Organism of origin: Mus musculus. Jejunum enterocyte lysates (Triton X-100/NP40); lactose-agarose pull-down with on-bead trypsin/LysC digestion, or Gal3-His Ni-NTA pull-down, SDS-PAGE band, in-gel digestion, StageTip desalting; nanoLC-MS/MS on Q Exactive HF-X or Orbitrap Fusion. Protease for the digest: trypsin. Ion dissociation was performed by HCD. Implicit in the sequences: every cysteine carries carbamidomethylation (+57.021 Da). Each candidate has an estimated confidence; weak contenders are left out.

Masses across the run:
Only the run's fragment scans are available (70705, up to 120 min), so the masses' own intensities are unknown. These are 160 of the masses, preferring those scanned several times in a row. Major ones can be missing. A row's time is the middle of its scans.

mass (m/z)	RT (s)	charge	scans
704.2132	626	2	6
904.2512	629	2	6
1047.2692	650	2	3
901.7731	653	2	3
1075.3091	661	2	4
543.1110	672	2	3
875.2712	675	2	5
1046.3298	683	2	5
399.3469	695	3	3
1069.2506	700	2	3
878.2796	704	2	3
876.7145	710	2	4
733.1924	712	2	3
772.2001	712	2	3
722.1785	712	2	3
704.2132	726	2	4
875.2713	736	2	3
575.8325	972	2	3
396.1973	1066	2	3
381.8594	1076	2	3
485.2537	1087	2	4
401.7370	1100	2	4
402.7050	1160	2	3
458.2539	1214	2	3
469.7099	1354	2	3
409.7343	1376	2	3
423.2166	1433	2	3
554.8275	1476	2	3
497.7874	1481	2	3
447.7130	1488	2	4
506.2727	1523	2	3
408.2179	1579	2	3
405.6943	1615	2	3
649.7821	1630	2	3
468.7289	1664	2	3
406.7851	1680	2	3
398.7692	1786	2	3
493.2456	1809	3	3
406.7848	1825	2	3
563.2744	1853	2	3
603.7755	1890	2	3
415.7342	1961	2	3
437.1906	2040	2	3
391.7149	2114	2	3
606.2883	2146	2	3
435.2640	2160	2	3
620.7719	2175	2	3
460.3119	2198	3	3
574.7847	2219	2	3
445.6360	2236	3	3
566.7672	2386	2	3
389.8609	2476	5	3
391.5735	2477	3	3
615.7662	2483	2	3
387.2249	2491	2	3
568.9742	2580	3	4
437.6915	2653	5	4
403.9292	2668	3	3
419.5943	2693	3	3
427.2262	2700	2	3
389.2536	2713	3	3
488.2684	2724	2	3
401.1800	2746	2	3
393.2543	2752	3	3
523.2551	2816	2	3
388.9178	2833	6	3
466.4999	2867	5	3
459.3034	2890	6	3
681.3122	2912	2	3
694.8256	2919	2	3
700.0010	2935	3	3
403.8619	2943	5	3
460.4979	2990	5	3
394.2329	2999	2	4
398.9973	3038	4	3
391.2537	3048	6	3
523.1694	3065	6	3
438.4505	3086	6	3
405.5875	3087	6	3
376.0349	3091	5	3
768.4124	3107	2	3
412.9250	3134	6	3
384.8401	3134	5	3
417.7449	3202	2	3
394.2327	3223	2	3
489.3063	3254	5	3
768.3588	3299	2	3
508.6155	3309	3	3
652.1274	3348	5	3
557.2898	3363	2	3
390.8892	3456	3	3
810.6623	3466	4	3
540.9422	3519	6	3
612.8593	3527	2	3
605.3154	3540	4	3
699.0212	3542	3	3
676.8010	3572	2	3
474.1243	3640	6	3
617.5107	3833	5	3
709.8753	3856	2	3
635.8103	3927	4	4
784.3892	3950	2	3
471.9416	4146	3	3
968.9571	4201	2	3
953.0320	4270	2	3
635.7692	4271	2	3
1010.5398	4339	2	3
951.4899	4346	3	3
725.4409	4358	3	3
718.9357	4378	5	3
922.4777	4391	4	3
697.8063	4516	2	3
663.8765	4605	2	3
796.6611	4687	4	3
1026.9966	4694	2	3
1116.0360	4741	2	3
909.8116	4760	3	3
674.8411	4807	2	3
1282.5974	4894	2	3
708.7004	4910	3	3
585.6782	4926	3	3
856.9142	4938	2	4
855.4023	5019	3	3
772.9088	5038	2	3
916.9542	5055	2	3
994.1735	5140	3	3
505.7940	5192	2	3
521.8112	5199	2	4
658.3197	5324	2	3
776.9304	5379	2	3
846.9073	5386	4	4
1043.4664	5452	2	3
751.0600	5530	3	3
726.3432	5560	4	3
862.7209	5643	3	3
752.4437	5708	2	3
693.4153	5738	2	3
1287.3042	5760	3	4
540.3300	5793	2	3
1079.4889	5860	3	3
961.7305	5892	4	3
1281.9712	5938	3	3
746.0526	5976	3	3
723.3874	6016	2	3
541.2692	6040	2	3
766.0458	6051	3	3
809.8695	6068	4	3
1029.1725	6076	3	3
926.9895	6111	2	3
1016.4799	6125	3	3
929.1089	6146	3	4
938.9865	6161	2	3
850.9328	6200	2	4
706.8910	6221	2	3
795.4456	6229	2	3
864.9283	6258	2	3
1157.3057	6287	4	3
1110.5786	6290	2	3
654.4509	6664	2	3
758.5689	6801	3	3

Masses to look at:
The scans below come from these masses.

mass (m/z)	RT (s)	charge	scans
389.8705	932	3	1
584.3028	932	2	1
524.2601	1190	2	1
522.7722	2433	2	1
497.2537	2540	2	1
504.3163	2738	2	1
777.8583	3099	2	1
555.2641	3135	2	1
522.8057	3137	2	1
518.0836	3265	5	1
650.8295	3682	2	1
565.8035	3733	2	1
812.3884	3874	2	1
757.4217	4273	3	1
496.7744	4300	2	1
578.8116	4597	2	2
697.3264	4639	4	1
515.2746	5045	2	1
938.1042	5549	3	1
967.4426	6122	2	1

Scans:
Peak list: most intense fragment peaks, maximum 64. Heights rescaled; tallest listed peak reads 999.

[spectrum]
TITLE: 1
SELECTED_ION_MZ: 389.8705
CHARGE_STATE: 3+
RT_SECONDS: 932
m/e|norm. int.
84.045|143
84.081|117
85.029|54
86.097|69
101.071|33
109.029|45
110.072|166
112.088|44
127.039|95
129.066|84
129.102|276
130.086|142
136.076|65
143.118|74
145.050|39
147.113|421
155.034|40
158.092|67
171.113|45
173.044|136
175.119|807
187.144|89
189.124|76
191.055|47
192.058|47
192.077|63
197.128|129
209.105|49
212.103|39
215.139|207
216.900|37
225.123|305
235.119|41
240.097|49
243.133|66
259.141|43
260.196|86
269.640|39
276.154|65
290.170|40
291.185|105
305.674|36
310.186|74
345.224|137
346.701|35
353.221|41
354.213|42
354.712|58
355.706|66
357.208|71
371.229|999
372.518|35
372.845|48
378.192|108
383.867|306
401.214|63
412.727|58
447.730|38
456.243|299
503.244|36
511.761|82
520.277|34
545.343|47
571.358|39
Assigned peaks:
  84.045 Imm-E-H2O
  86.097 Imm-L/I
  101.071 a1
  110.072 Imm-H
  112.088 Imm-R-NH3
  158.092 y1-NH3
  175.119 y1
  240.097 b2-NH3
  291.185 y4^2+
  346.701 y5-H2O^2+
  355.706 y5^2+
  383.867 precursor-H2O^3+
  412.727 y6^2+
  447.730 y7-NH3^2+
  456.243 y7^2+
  511.761 y8-NH3^2+
  520.277 y8^2+
Rank 1: QQSNEHLRR (prob. 0.99)

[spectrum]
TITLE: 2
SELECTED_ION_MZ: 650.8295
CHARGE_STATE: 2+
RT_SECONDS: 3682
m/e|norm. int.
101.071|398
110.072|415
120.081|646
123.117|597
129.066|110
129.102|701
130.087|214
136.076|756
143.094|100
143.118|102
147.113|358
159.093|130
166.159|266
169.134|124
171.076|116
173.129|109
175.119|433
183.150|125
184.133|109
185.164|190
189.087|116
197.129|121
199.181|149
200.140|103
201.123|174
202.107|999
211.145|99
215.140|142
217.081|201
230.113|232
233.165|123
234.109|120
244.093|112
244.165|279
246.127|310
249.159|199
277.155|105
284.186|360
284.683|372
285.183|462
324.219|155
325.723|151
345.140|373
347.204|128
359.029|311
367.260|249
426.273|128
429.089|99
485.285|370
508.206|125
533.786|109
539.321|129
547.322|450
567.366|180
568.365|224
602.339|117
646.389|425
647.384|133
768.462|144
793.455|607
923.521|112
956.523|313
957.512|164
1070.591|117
Assigned peaks:
  101.071 Imm-Q
  120.081 Imm-F
  136.076 Imm-Y
  175.119 y1
  189.087 a2
  217.081 b2
  345.140 b3
  347.204 y3
  508.206 b4
  533.786 y9-H2O^2+
  547.322 y5
  646.389 y6
  793.455 y7
  956.523 y8
Rank 1: TDQYFVSIATR (prob. 0.99)

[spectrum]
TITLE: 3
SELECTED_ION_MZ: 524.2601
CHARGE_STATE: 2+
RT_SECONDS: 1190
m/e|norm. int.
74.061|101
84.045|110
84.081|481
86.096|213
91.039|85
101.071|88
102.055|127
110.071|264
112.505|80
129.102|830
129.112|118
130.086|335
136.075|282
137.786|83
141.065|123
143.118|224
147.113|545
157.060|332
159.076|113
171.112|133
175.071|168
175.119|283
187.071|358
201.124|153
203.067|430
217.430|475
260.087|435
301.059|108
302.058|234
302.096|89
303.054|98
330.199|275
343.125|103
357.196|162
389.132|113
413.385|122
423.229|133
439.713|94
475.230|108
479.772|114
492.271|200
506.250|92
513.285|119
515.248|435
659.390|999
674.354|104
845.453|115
Assigned peaks:
  84.045 Imm-E-H2O
  84.081 Imm-K-NH3
  102.055 Imm-E
  129.102 y1-H2O
  130.086 y1-NH3
  147.113 y1
  175.071 a2
  203.067 b2
  260.087 b3
  302.096 int. DGE
  330.199 y6^2+
  357.196 int. PMK
  389.132 b4
  423.229 y8^2+
  513.285 int. PMKGV
  515.248 precursor-H2O^2+
  659.390 y6
  845.453 y8
Rank 1: SDGEPMKGVK (prob. 0.55)

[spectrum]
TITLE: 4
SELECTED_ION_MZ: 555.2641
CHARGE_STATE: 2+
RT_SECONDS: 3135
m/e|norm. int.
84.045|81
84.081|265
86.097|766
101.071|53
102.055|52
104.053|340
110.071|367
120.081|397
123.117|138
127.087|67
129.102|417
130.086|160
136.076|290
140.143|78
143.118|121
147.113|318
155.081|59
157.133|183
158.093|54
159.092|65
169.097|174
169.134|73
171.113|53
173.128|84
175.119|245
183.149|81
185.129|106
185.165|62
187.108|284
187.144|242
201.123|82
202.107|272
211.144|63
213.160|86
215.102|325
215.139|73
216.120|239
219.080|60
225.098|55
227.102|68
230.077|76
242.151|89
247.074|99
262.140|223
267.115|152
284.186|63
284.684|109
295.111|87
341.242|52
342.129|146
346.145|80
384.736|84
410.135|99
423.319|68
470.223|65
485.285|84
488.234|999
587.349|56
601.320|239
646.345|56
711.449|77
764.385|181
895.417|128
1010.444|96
Assigned peaks:
  84.045 Imm-E-H2O
  84.081 Imm-K-NH3
  86.097 Imm-L/I
  102.055 Imm-E
  104.053 Imm-M
  129.102 y1-H2O
  130.086 y1-NH3
  136.076 Imm-Y
  147.113 y1
  183.149 int. LP-CO
  187.108 a2
  211.144 int. LP
  215.102 b2
  219.080 int. DM-CO
  227.102 int. PE
  247.074 int. DM
  262.140 y2
  267.115 int. MY-CO
  295.111 int. MY
  342.129 int. PED
  346.145 b3
  410.135 int. DMY
  470.223 y4-H2O
  488.234 y4
  601.320 y5
  764.385 y6
  895.417 y7
  1010.444 y8
Rank 1: VDMYLPEDK (prob. 0.99)

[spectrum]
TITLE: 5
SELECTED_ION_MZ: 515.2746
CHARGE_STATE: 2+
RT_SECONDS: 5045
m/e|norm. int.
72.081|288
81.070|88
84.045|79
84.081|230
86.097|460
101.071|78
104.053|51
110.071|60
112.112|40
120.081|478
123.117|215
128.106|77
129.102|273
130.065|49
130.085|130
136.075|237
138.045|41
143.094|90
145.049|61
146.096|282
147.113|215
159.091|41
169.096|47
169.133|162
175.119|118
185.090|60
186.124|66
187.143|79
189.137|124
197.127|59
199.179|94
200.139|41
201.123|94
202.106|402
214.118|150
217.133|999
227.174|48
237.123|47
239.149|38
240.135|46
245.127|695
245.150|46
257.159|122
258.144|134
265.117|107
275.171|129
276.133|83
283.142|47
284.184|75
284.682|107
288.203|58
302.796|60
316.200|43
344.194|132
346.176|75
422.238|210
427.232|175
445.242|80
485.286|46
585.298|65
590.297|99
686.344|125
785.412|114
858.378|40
Assigned peaks:
  72.081 Imm-V
  84.045 Imm-Q-NH3
  84.081 Imm-K-NH3
  101.071 Imm-Q
  120.081 Imm-F
  129.102 y1-H2O
  130.085 y1-NH3
  136.075 Imm-Y
  146.096 a1
  147.113 y1
  201.123 int. VT
  217.133 a2
  237.123 int. TY-CO
  245.127 b2
  257.159 y2-H2O
  258.144 y2-NH3
  265.117 int. TY
  275.171 y2
  276.133 int. FQ
  316.200 a3
  344.194 b3
  422.238 y3
  427.232 b4-H2O
  445.242 b4
  585.298 y4
  590.297 b5-H2O
  686.344 y5
  785.412 y6
Rank 1: [+26.0157]-FAVTYFQK (prob. 0.90)

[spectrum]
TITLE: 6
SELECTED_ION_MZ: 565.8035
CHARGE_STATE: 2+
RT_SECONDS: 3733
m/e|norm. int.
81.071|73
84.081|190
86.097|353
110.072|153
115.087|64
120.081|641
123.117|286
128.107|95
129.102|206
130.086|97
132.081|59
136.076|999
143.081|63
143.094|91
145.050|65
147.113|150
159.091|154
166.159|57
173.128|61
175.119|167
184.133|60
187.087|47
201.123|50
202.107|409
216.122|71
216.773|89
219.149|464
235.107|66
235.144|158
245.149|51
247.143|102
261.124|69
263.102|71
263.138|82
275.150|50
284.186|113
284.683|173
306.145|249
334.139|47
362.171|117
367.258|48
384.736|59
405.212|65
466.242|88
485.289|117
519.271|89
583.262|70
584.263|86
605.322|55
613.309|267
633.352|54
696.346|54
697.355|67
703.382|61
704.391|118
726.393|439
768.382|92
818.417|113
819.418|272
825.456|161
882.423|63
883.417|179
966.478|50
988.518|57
Assigned peaks:
  86.097 Imm-L/I
  115.087 a2
  120.081 Imm-F
  136.076 Imm-Y
  143.081 b2
  175.119 y1
  306.145 b3
  405.212 b4
  466.242 y3
  613.309 y4
  726.393 y5
  825.456 y6
  988.518 y7
Rank 1: AAYVLFYQR (prob. 0.99)

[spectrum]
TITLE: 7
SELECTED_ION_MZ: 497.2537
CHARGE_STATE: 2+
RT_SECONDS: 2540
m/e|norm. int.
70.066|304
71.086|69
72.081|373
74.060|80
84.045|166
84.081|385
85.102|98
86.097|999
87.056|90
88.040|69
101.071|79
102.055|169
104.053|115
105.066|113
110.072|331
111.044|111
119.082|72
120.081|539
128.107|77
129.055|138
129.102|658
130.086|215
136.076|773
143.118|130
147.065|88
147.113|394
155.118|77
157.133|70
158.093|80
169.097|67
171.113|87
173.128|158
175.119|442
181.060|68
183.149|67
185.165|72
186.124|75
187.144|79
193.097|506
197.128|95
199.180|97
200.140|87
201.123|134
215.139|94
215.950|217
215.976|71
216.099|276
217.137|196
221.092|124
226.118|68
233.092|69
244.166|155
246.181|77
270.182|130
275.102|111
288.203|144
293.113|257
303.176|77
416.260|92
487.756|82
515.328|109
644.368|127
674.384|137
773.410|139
Assigned peaks:
  72.081 Imm-V
  84.045 Imm-E-H2O
  86.097 Imm-L/I
  101.071 Imm-Q
  102.055 Imm-E
  136.076 Imm-Y
  158.093 y1-NH3
  175.119 y1
  193.097 a2
  221.092 b2
  303.176 y2
  416.260 y3
  515.328 y4
  644.368 y5
  773.410 y6
Rank 1: GYEEVLQR (prob. 0.99)

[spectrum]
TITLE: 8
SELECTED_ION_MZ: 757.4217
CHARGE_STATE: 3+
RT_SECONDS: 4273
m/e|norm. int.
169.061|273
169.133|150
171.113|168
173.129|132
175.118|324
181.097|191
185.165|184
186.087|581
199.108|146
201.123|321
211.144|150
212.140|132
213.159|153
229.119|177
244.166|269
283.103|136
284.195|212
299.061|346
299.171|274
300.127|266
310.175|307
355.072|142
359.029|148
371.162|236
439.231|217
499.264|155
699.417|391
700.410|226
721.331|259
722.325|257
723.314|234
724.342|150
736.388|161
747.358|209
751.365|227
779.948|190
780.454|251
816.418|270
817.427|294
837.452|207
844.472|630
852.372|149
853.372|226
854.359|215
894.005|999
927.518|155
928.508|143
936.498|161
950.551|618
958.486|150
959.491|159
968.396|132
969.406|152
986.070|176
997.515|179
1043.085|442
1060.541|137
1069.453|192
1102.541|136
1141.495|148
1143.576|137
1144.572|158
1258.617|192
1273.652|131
Assigned peaks:
  169.061 b2-NH3
  186.087 b2
  283.103 b3-NH3
  284.195 int. ALV
  299.171 int. NAL
  300.127 b3
  310.175 y2
  371.162 b4
  779.948 y13^2+
  780.454 y13^2+ isotope
  844.472 y14^2+
  894.005 y15^2+
  950.551 y16^2+
  986.070 y17^2+
  1043.085 y18^2+
Rank 1: GQNALVELQTQRPVALELYK (prob. 0.90)

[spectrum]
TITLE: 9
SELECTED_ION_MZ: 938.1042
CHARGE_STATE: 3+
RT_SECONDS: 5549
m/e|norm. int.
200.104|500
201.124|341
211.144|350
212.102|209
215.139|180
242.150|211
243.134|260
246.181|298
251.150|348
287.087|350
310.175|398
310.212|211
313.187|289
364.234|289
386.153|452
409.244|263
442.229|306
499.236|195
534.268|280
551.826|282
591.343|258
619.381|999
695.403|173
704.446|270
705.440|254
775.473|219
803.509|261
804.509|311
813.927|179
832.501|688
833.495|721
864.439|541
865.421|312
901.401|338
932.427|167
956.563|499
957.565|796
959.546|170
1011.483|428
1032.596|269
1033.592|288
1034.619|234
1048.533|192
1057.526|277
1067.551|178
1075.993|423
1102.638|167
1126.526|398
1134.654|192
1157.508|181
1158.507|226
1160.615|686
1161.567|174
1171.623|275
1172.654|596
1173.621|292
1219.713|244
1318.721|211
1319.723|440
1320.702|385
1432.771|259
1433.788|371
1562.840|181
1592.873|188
Assigned peaks:
  246.181 y2
  287.087 b2
  386.153 b3
  499.236 b4
  864.439 y8
  901.401 b15^2+
  932.427 precursor-NH3^3+
  1011.483 y9
  1075.993 y19^2+
  1126.526 y10
Rank 1: [+42.0106]-EDVLYHFNLSTSTHDFPAMFGDVK (prob. 0.40)

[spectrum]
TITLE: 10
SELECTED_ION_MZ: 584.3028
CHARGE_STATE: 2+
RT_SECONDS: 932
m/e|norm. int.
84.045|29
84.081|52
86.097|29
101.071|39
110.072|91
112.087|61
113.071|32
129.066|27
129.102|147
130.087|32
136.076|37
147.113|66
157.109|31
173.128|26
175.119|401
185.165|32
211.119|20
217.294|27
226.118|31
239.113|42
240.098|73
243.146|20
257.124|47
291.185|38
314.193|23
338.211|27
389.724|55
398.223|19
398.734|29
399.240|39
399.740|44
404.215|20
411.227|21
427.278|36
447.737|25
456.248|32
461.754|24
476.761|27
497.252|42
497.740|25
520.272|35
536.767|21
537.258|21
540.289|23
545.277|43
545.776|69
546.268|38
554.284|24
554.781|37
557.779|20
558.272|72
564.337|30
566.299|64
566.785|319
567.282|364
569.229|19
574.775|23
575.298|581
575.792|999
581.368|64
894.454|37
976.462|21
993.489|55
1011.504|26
The same neutral mass as scan 1, at another charge and at about the same time. Recurring here: scan 1's y1, y4^2+, y7^2+ and y8^2+.
Assigned peaks:
  84.045 Imm-E-H2O
  86.097 Imm-L/I
  101.071 a1
  110.072 Imm-H
  112.087 Imm-R-NH3
  157.109 y1-H2O
  175.119 y1
  239.113 b2-H2O
  240.098 b2-NH3
  257.124 b2
  291.185 y4^2+
  314.193 y2-NH3
  404.215 y6-NH3^2+
  427.278 y3-NH3
  447.737 y7-NH3^2+
  456.248 y7^2+
  497.252 b8^2+
  520.272 y8^2+
  564.337 y4-NH3
  569.229 b5-H2O
  575.298 precursor-H2O^2+
  575.792 precursor-NH3^2+
  581.368 y4
  894.454 y7-NH3
  976.462 b8-NH3
  993.489 b8
Rank 1: QQSNEHLRR (prob. 0.99)

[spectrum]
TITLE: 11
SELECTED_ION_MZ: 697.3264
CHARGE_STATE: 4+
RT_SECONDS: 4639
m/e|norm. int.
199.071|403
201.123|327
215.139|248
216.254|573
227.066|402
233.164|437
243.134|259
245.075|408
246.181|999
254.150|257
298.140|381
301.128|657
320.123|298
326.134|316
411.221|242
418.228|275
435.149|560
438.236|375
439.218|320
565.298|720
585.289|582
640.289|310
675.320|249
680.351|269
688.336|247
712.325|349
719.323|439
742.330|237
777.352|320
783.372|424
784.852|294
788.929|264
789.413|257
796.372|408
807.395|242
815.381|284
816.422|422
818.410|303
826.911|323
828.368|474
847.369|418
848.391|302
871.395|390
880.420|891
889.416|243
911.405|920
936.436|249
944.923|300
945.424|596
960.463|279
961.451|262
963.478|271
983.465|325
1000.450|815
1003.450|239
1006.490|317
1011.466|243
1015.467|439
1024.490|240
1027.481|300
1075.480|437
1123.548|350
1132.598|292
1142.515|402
Assigned peaks:
  201.123 int. LS
  227.066 b2-H2O
  245.075 b2
  246.181 y2
  301.128 int. YH
  320.123 int. FGD
  326.134 b3-H2O
  418.228 y4
  439.218 b4-H2O
  565.298 y5
  640.289 y11^2+
  712.325 y6
  777.352 y20^3+
  783.372 y7
  784.852 y14^2+
  796.372 y15-CH4SO^2+
  816.422 y8-CH4SO
  828.368 y15^2+
  871.395 b15-H2O^2+
  880.420 y8
  944.923 b16-H2O^2+
  945.424 b16-NH3^2+
  983.465 y18-CH4SO^2+
  1000.450 b8-H2O
  1015.467 y18^2+
  1027.481 y9
  1075.480 y19-NH3^2+
  1142.515 y10
Rank 1: EDVLYHFNLSTSTHDFPAM[+15.9949]FGDVK (prob. 0.99)

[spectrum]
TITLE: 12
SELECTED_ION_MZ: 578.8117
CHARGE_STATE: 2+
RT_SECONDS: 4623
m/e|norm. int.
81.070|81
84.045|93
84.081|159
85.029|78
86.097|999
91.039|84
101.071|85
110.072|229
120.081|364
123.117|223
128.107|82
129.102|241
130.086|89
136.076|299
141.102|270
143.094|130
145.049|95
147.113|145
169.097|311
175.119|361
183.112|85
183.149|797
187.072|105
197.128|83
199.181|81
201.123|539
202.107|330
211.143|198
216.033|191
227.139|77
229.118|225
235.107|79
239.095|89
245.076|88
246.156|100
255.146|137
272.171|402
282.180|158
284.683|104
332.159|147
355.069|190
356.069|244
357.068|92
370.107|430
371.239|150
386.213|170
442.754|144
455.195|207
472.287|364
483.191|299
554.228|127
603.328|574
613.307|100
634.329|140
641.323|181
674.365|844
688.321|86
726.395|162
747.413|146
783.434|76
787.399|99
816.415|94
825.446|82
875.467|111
Relative to scan 6, the neutral mass is about 26.02 Da heavier. The peaks in common include scan 6's y1, y4, y5 and y6. Moved by the same mass: that scan's b2 to 169.097, b3 to 332.159.
Assigned peaks:
  84.045 Imm-Q-NH3
  86.097 Imm-L/I
  101.071 Imm-Q
  120.081 Imm-F
  136.076 Imm-Y
  141.102 a2
  169.097 b2
  175.119 y1
  332.159 b3
  613.307 y4
  726.395 y5
  825.446 y6
Rank 1: [+26.0157]-AAYVLFYQR (prob. 0.50)

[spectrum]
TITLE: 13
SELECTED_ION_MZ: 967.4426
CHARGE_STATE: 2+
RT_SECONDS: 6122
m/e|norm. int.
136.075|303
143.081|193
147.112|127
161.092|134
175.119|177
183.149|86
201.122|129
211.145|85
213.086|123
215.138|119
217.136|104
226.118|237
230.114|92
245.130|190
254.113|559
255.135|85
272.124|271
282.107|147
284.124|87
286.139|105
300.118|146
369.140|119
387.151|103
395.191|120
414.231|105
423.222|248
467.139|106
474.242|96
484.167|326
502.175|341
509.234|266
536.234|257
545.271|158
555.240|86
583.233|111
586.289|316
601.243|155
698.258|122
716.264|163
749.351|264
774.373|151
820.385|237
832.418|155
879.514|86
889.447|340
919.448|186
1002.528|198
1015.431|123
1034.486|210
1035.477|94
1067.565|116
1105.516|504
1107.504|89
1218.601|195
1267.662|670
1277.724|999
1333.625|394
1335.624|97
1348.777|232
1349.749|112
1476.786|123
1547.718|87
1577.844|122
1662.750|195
Assigned peaks:
  136.075 Imm-Y
  147.112 y1
  254.113 b2-H2O
  272.124 b2
  286.139 int. ADV
  369.140 b3-H2O
  387.151 b3
  423.222 y3
  484.167 b4-H2O
  502.175 b4
  509.234 y8-NH3^2+
  583.233 b5-H2O
  586.289 y4
  601.243 b5
  698.258 b6-H2O
  716.264 b6
  749.351 y5
  774.373 y13^2+
  820.385 y6
  919.448 y7
  1015.431 b9
  1034.486 y8
  1105.516 y9
  1218.601 y10
  1333.625 y11
  1547.718 y13
  1662.750 y14
Rank 1: [+42.0106]-TQDDVDIADVAYYFEK (prob. 0.80)

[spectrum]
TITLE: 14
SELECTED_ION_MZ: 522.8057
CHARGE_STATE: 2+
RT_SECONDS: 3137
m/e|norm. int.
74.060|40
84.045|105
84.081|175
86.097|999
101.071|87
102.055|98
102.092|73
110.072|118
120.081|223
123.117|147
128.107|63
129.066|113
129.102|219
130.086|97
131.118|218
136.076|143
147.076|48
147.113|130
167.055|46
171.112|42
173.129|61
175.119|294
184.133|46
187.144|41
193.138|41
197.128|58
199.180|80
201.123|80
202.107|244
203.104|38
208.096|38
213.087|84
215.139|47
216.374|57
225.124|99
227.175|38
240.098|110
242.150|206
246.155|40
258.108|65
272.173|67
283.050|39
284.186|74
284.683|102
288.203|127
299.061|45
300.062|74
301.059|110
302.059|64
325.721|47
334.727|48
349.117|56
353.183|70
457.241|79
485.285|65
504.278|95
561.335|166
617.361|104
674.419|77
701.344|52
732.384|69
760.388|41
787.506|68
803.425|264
Assigned peaks:
  74.060 Imm-T
  84.045 Imm-E-H2O
  84.081 Imm-K-NH3
  86.097 Imm-L/I
  102.055 Imm-E
  175.119 y1
  617.361 y5
  732.384 y6
  803.425 y7
Rank 1: KLADEVITR (prob. 0.80)

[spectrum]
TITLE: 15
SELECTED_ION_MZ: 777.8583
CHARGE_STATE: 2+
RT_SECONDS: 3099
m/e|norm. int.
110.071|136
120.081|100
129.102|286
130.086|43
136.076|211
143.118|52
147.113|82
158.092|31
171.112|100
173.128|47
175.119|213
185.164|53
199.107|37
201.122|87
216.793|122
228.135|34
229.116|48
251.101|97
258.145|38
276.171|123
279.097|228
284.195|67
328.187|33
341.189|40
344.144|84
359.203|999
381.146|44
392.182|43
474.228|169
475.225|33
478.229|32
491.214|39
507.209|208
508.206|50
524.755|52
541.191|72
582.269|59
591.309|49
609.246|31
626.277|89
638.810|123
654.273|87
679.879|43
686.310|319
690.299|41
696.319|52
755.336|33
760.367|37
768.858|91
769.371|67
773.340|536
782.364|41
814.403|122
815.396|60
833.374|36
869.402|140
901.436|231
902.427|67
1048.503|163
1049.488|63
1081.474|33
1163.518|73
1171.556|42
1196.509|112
Assigned peaks:
  120.081 Imm-F
  136.076 Imm-Y
  158.092 y1-NH3
  175.119 y1
  201.122 int. DL-CO
  229.116 int. DL
  251.101 a2
  276.171 int. FK
  279.097 b2
  341.189 y3-H2O
  344.144 int. DLD
  359.203 y3
  392.182 b3
  474.228 y4
  478.229 int. DFKS
  491.214 int. DLDF
  507.209 b4
  524.755 y9^2+
  582.269 y10^2+
  626.277 a5
  638.810 y11^2+
  654.273 b5
  686.310 y6
  696.319 y12^2+
  755.336 y7-H2O
  768.858 precursor-H2O^2+
  773.340 y7
  782.364 b6
  869.402 b7
  901.436 y8
  1048.503 y9
  1081.474 b9
  1163.518 y10
  1196.509 b10
Rank 1: YDLDFKSPDDPSR (prob. 0.99)

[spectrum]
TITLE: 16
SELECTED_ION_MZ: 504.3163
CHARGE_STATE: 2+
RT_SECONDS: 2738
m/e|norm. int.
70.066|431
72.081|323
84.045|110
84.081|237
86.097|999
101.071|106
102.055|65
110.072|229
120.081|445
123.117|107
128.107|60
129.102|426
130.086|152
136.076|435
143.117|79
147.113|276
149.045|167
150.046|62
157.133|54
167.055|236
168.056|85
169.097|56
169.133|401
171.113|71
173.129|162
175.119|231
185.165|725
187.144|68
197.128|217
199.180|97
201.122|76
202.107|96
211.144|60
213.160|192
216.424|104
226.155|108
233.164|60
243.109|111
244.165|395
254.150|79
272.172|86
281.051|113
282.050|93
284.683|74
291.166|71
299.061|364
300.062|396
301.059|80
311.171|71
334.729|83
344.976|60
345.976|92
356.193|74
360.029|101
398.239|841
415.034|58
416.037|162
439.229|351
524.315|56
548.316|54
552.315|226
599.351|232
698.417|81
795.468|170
Assigned peaks:
  70.066 Imm-P
  72.081 Imm-V
  84.045 Imm-Q-NH3
  84.081 Imm-K-NH3
  86.097 Imm-L/I
  101.071 Imm-Q
  129.102 y1-H2O
  130.086 y1-NH3
  147.113 y1
  185.165 a2
  213.160 b2
  226.155 y2-H2O
  244.165 y2
  311.171 int. PVN
  356.193 int. NQI
  398.239 y7^2+
  439.229 int. PVNQ
  552.315 int. PVNQI
  599.351 y5
  698.417 y6
  795.468 y7
Rank 1: LVPVNQIPK (prob. 0.99)

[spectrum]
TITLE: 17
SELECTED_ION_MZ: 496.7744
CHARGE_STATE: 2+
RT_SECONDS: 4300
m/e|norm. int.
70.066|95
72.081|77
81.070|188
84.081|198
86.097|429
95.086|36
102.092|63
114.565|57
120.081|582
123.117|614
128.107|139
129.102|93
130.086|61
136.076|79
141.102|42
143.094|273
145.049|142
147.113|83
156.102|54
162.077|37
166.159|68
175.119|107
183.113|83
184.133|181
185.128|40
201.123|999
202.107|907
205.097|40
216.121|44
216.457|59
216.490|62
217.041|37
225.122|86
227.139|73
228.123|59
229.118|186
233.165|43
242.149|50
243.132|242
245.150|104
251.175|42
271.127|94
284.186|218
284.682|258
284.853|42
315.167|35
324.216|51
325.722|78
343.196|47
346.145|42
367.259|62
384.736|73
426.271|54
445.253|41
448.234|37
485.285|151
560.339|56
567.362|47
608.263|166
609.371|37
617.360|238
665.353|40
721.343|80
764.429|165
Assigned peaks:
  72.081 Imm-V
  84.081 Imm-K-NH3
  86.097 Imm-L/I
  120.081 Imm-F
  129.102 y1-H2O
  130.086 y1-NH3
  147.113 y1
  201.123 a2
  229.118 b2
  315.167 int. SLN
  343.196 y3-NH3
  560.339 y5
  617.360 y6
  764.429 y7
Rank 1: DLFGSLNVK (prob. 0.99)

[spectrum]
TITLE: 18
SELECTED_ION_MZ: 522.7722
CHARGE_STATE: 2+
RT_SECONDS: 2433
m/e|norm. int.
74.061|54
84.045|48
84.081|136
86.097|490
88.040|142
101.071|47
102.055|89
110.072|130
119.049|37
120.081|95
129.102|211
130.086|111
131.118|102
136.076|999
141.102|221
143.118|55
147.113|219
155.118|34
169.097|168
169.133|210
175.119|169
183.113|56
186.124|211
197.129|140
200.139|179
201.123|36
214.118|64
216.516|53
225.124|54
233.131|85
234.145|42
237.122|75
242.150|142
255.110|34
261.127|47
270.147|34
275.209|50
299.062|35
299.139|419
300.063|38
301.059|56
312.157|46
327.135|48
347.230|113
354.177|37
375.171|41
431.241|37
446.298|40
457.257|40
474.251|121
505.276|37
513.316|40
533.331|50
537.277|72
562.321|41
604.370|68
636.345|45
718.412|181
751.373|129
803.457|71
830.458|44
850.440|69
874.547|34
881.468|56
Assigned peaks:
  84.081 Imm-K-NH3
  86.097 Imm-L/I
  129.102 y1-H2O
  130.086 y1-NH3
  136.076 Imm-Y
  147.113 y1
  299.139 a2
  327.135 b2
  347.230 y3
  446.298 y4
  533.331 y5
  604.370 y6
  718.412 y7
  881.468 y8
Rank 1: YYNASVSLK (prob. 0.99)

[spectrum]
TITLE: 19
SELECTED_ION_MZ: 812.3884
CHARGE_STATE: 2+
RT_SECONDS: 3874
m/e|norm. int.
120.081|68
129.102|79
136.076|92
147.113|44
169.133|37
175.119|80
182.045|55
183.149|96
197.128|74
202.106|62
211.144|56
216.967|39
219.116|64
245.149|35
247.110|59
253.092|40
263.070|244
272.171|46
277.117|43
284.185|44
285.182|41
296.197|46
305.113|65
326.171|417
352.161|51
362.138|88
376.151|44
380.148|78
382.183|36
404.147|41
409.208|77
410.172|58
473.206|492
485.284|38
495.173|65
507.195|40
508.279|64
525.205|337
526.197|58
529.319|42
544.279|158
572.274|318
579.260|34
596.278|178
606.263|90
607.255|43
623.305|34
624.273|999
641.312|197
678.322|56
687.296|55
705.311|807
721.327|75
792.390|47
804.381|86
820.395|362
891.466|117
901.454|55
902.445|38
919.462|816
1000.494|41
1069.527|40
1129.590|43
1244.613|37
Assigned peaks:
  169.133 int. VP-CO
  183.149 int. PL-CO
  197.128 int. VP
  211.144 int. PL
  219.116 int. M[+15.9949]V-CO
  247.110 int. M[+15.9949]V
  253.092 int. HD
  263.070 int. DM[+15.9949]
  296.197 int. VPV
  326.171 int. PLD
  352.161 b7-H2O^2+
  362.138 y3-H2O
  376.151 int. LDM[+15.9949]
  380.148 y3
  382.183 a4
  410.172 b4
  473.206 int. PLDM[+15.9949]
  495.173 y4
  507.195 b5-H2O
  525.205 b5
  572.274 int. PLDM[+15.9949]V
  596.278 a6
  606.263 b6-H2O
  607.255 b6-NH3
  624.273 b6
  641.312 y6-CH4SO
  687.296 y6-H2O
  705.311 y6
  721.327 b7
  804.381 y7
  820.395 b8
  891.466 a9
  901.454 b9-H2O
  902.445 b9-NH3
  919.462 b9
  1000.494 y9
  1129.590 b11
  1244.613 b12
Rank 1: GSQHDVPVVPLDM[+15.9949]VD (prob. 0.99)

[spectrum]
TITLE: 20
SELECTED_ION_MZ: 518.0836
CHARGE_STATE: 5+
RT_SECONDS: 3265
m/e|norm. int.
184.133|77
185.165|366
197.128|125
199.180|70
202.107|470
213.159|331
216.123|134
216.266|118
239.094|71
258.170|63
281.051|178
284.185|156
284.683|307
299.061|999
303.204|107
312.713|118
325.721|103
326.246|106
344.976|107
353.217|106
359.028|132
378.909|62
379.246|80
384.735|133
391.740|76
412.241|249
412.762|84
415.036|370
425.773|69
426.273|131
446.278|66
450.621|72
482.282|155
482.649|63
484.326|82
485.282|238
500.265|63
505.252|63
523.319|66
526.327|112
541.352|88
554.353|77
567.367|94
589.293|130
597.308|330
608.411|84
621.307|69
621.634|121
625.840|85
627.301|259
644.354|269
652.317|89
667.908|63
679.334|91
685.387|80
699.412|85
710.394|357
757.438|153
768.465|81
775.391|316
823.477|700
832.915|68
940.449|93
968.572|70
Assigned peaks:
  484.326 y4
  589.293 y15^3+
  608.411 b6
  627.301 y16^3+
  644.354 y5
  679.334 y18^3+
  710.394 b13^2+
  757.438 y6
  775.391 y13^2+
  832.915 y14^2+
  940.449 y16^2+
Rank 1: LKPVIGVNTDPERSEGHLCLPVR (prob. 0.90)
Probably mixed in: LVLLDGIHR/2 at m/z 518.32, with b2 213.159, y4 482.282, b5 554.353, y5 597.308, y7 823.477

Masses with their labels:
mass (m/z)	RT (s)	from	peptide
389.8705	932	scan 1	QQSNEHLRR
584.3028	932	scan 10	QQSNEHLRR
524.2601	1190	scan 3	SDGEPMKGVK (uncertain)
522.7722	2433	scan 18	YYNASVSLK
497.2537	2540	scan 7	GYEEVLQR
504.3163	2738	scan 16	LVPVNQIPK
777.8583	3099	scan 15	YDLDFKSPDDPSR
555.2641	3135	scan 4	VDMYLPEDK
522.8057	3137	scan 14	KLADEVITR (uncertain)
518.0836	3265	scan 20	LKPVIGVNTDPERSEGHLCLPVR
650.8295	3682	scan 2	TDQYFVSIATR
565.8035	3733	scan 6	AAYVLFYQR
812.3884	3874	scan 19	GSQHDVPVVPLDM[+15.9949]VD
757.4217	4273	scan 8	GQNALVELQTQRPVALELYK
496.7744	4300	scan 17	DLFGSLNVK
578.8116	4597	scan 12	[+26.0157]-AAYVLFYQR (uncertain)
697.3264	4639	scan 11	EDVLYHFNLSTSTHDFPAM[+15.9949]FGDVK
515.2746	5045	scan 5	[+26.0157]-FAVTYFQK
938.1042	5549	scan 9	[+42.0106]-EDVLYHFNLSTSTHDFPAMFGDVK (only a guess)
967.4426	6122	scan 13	[+42.0106]-TQDDVDIADVAYYFEK (uncertain)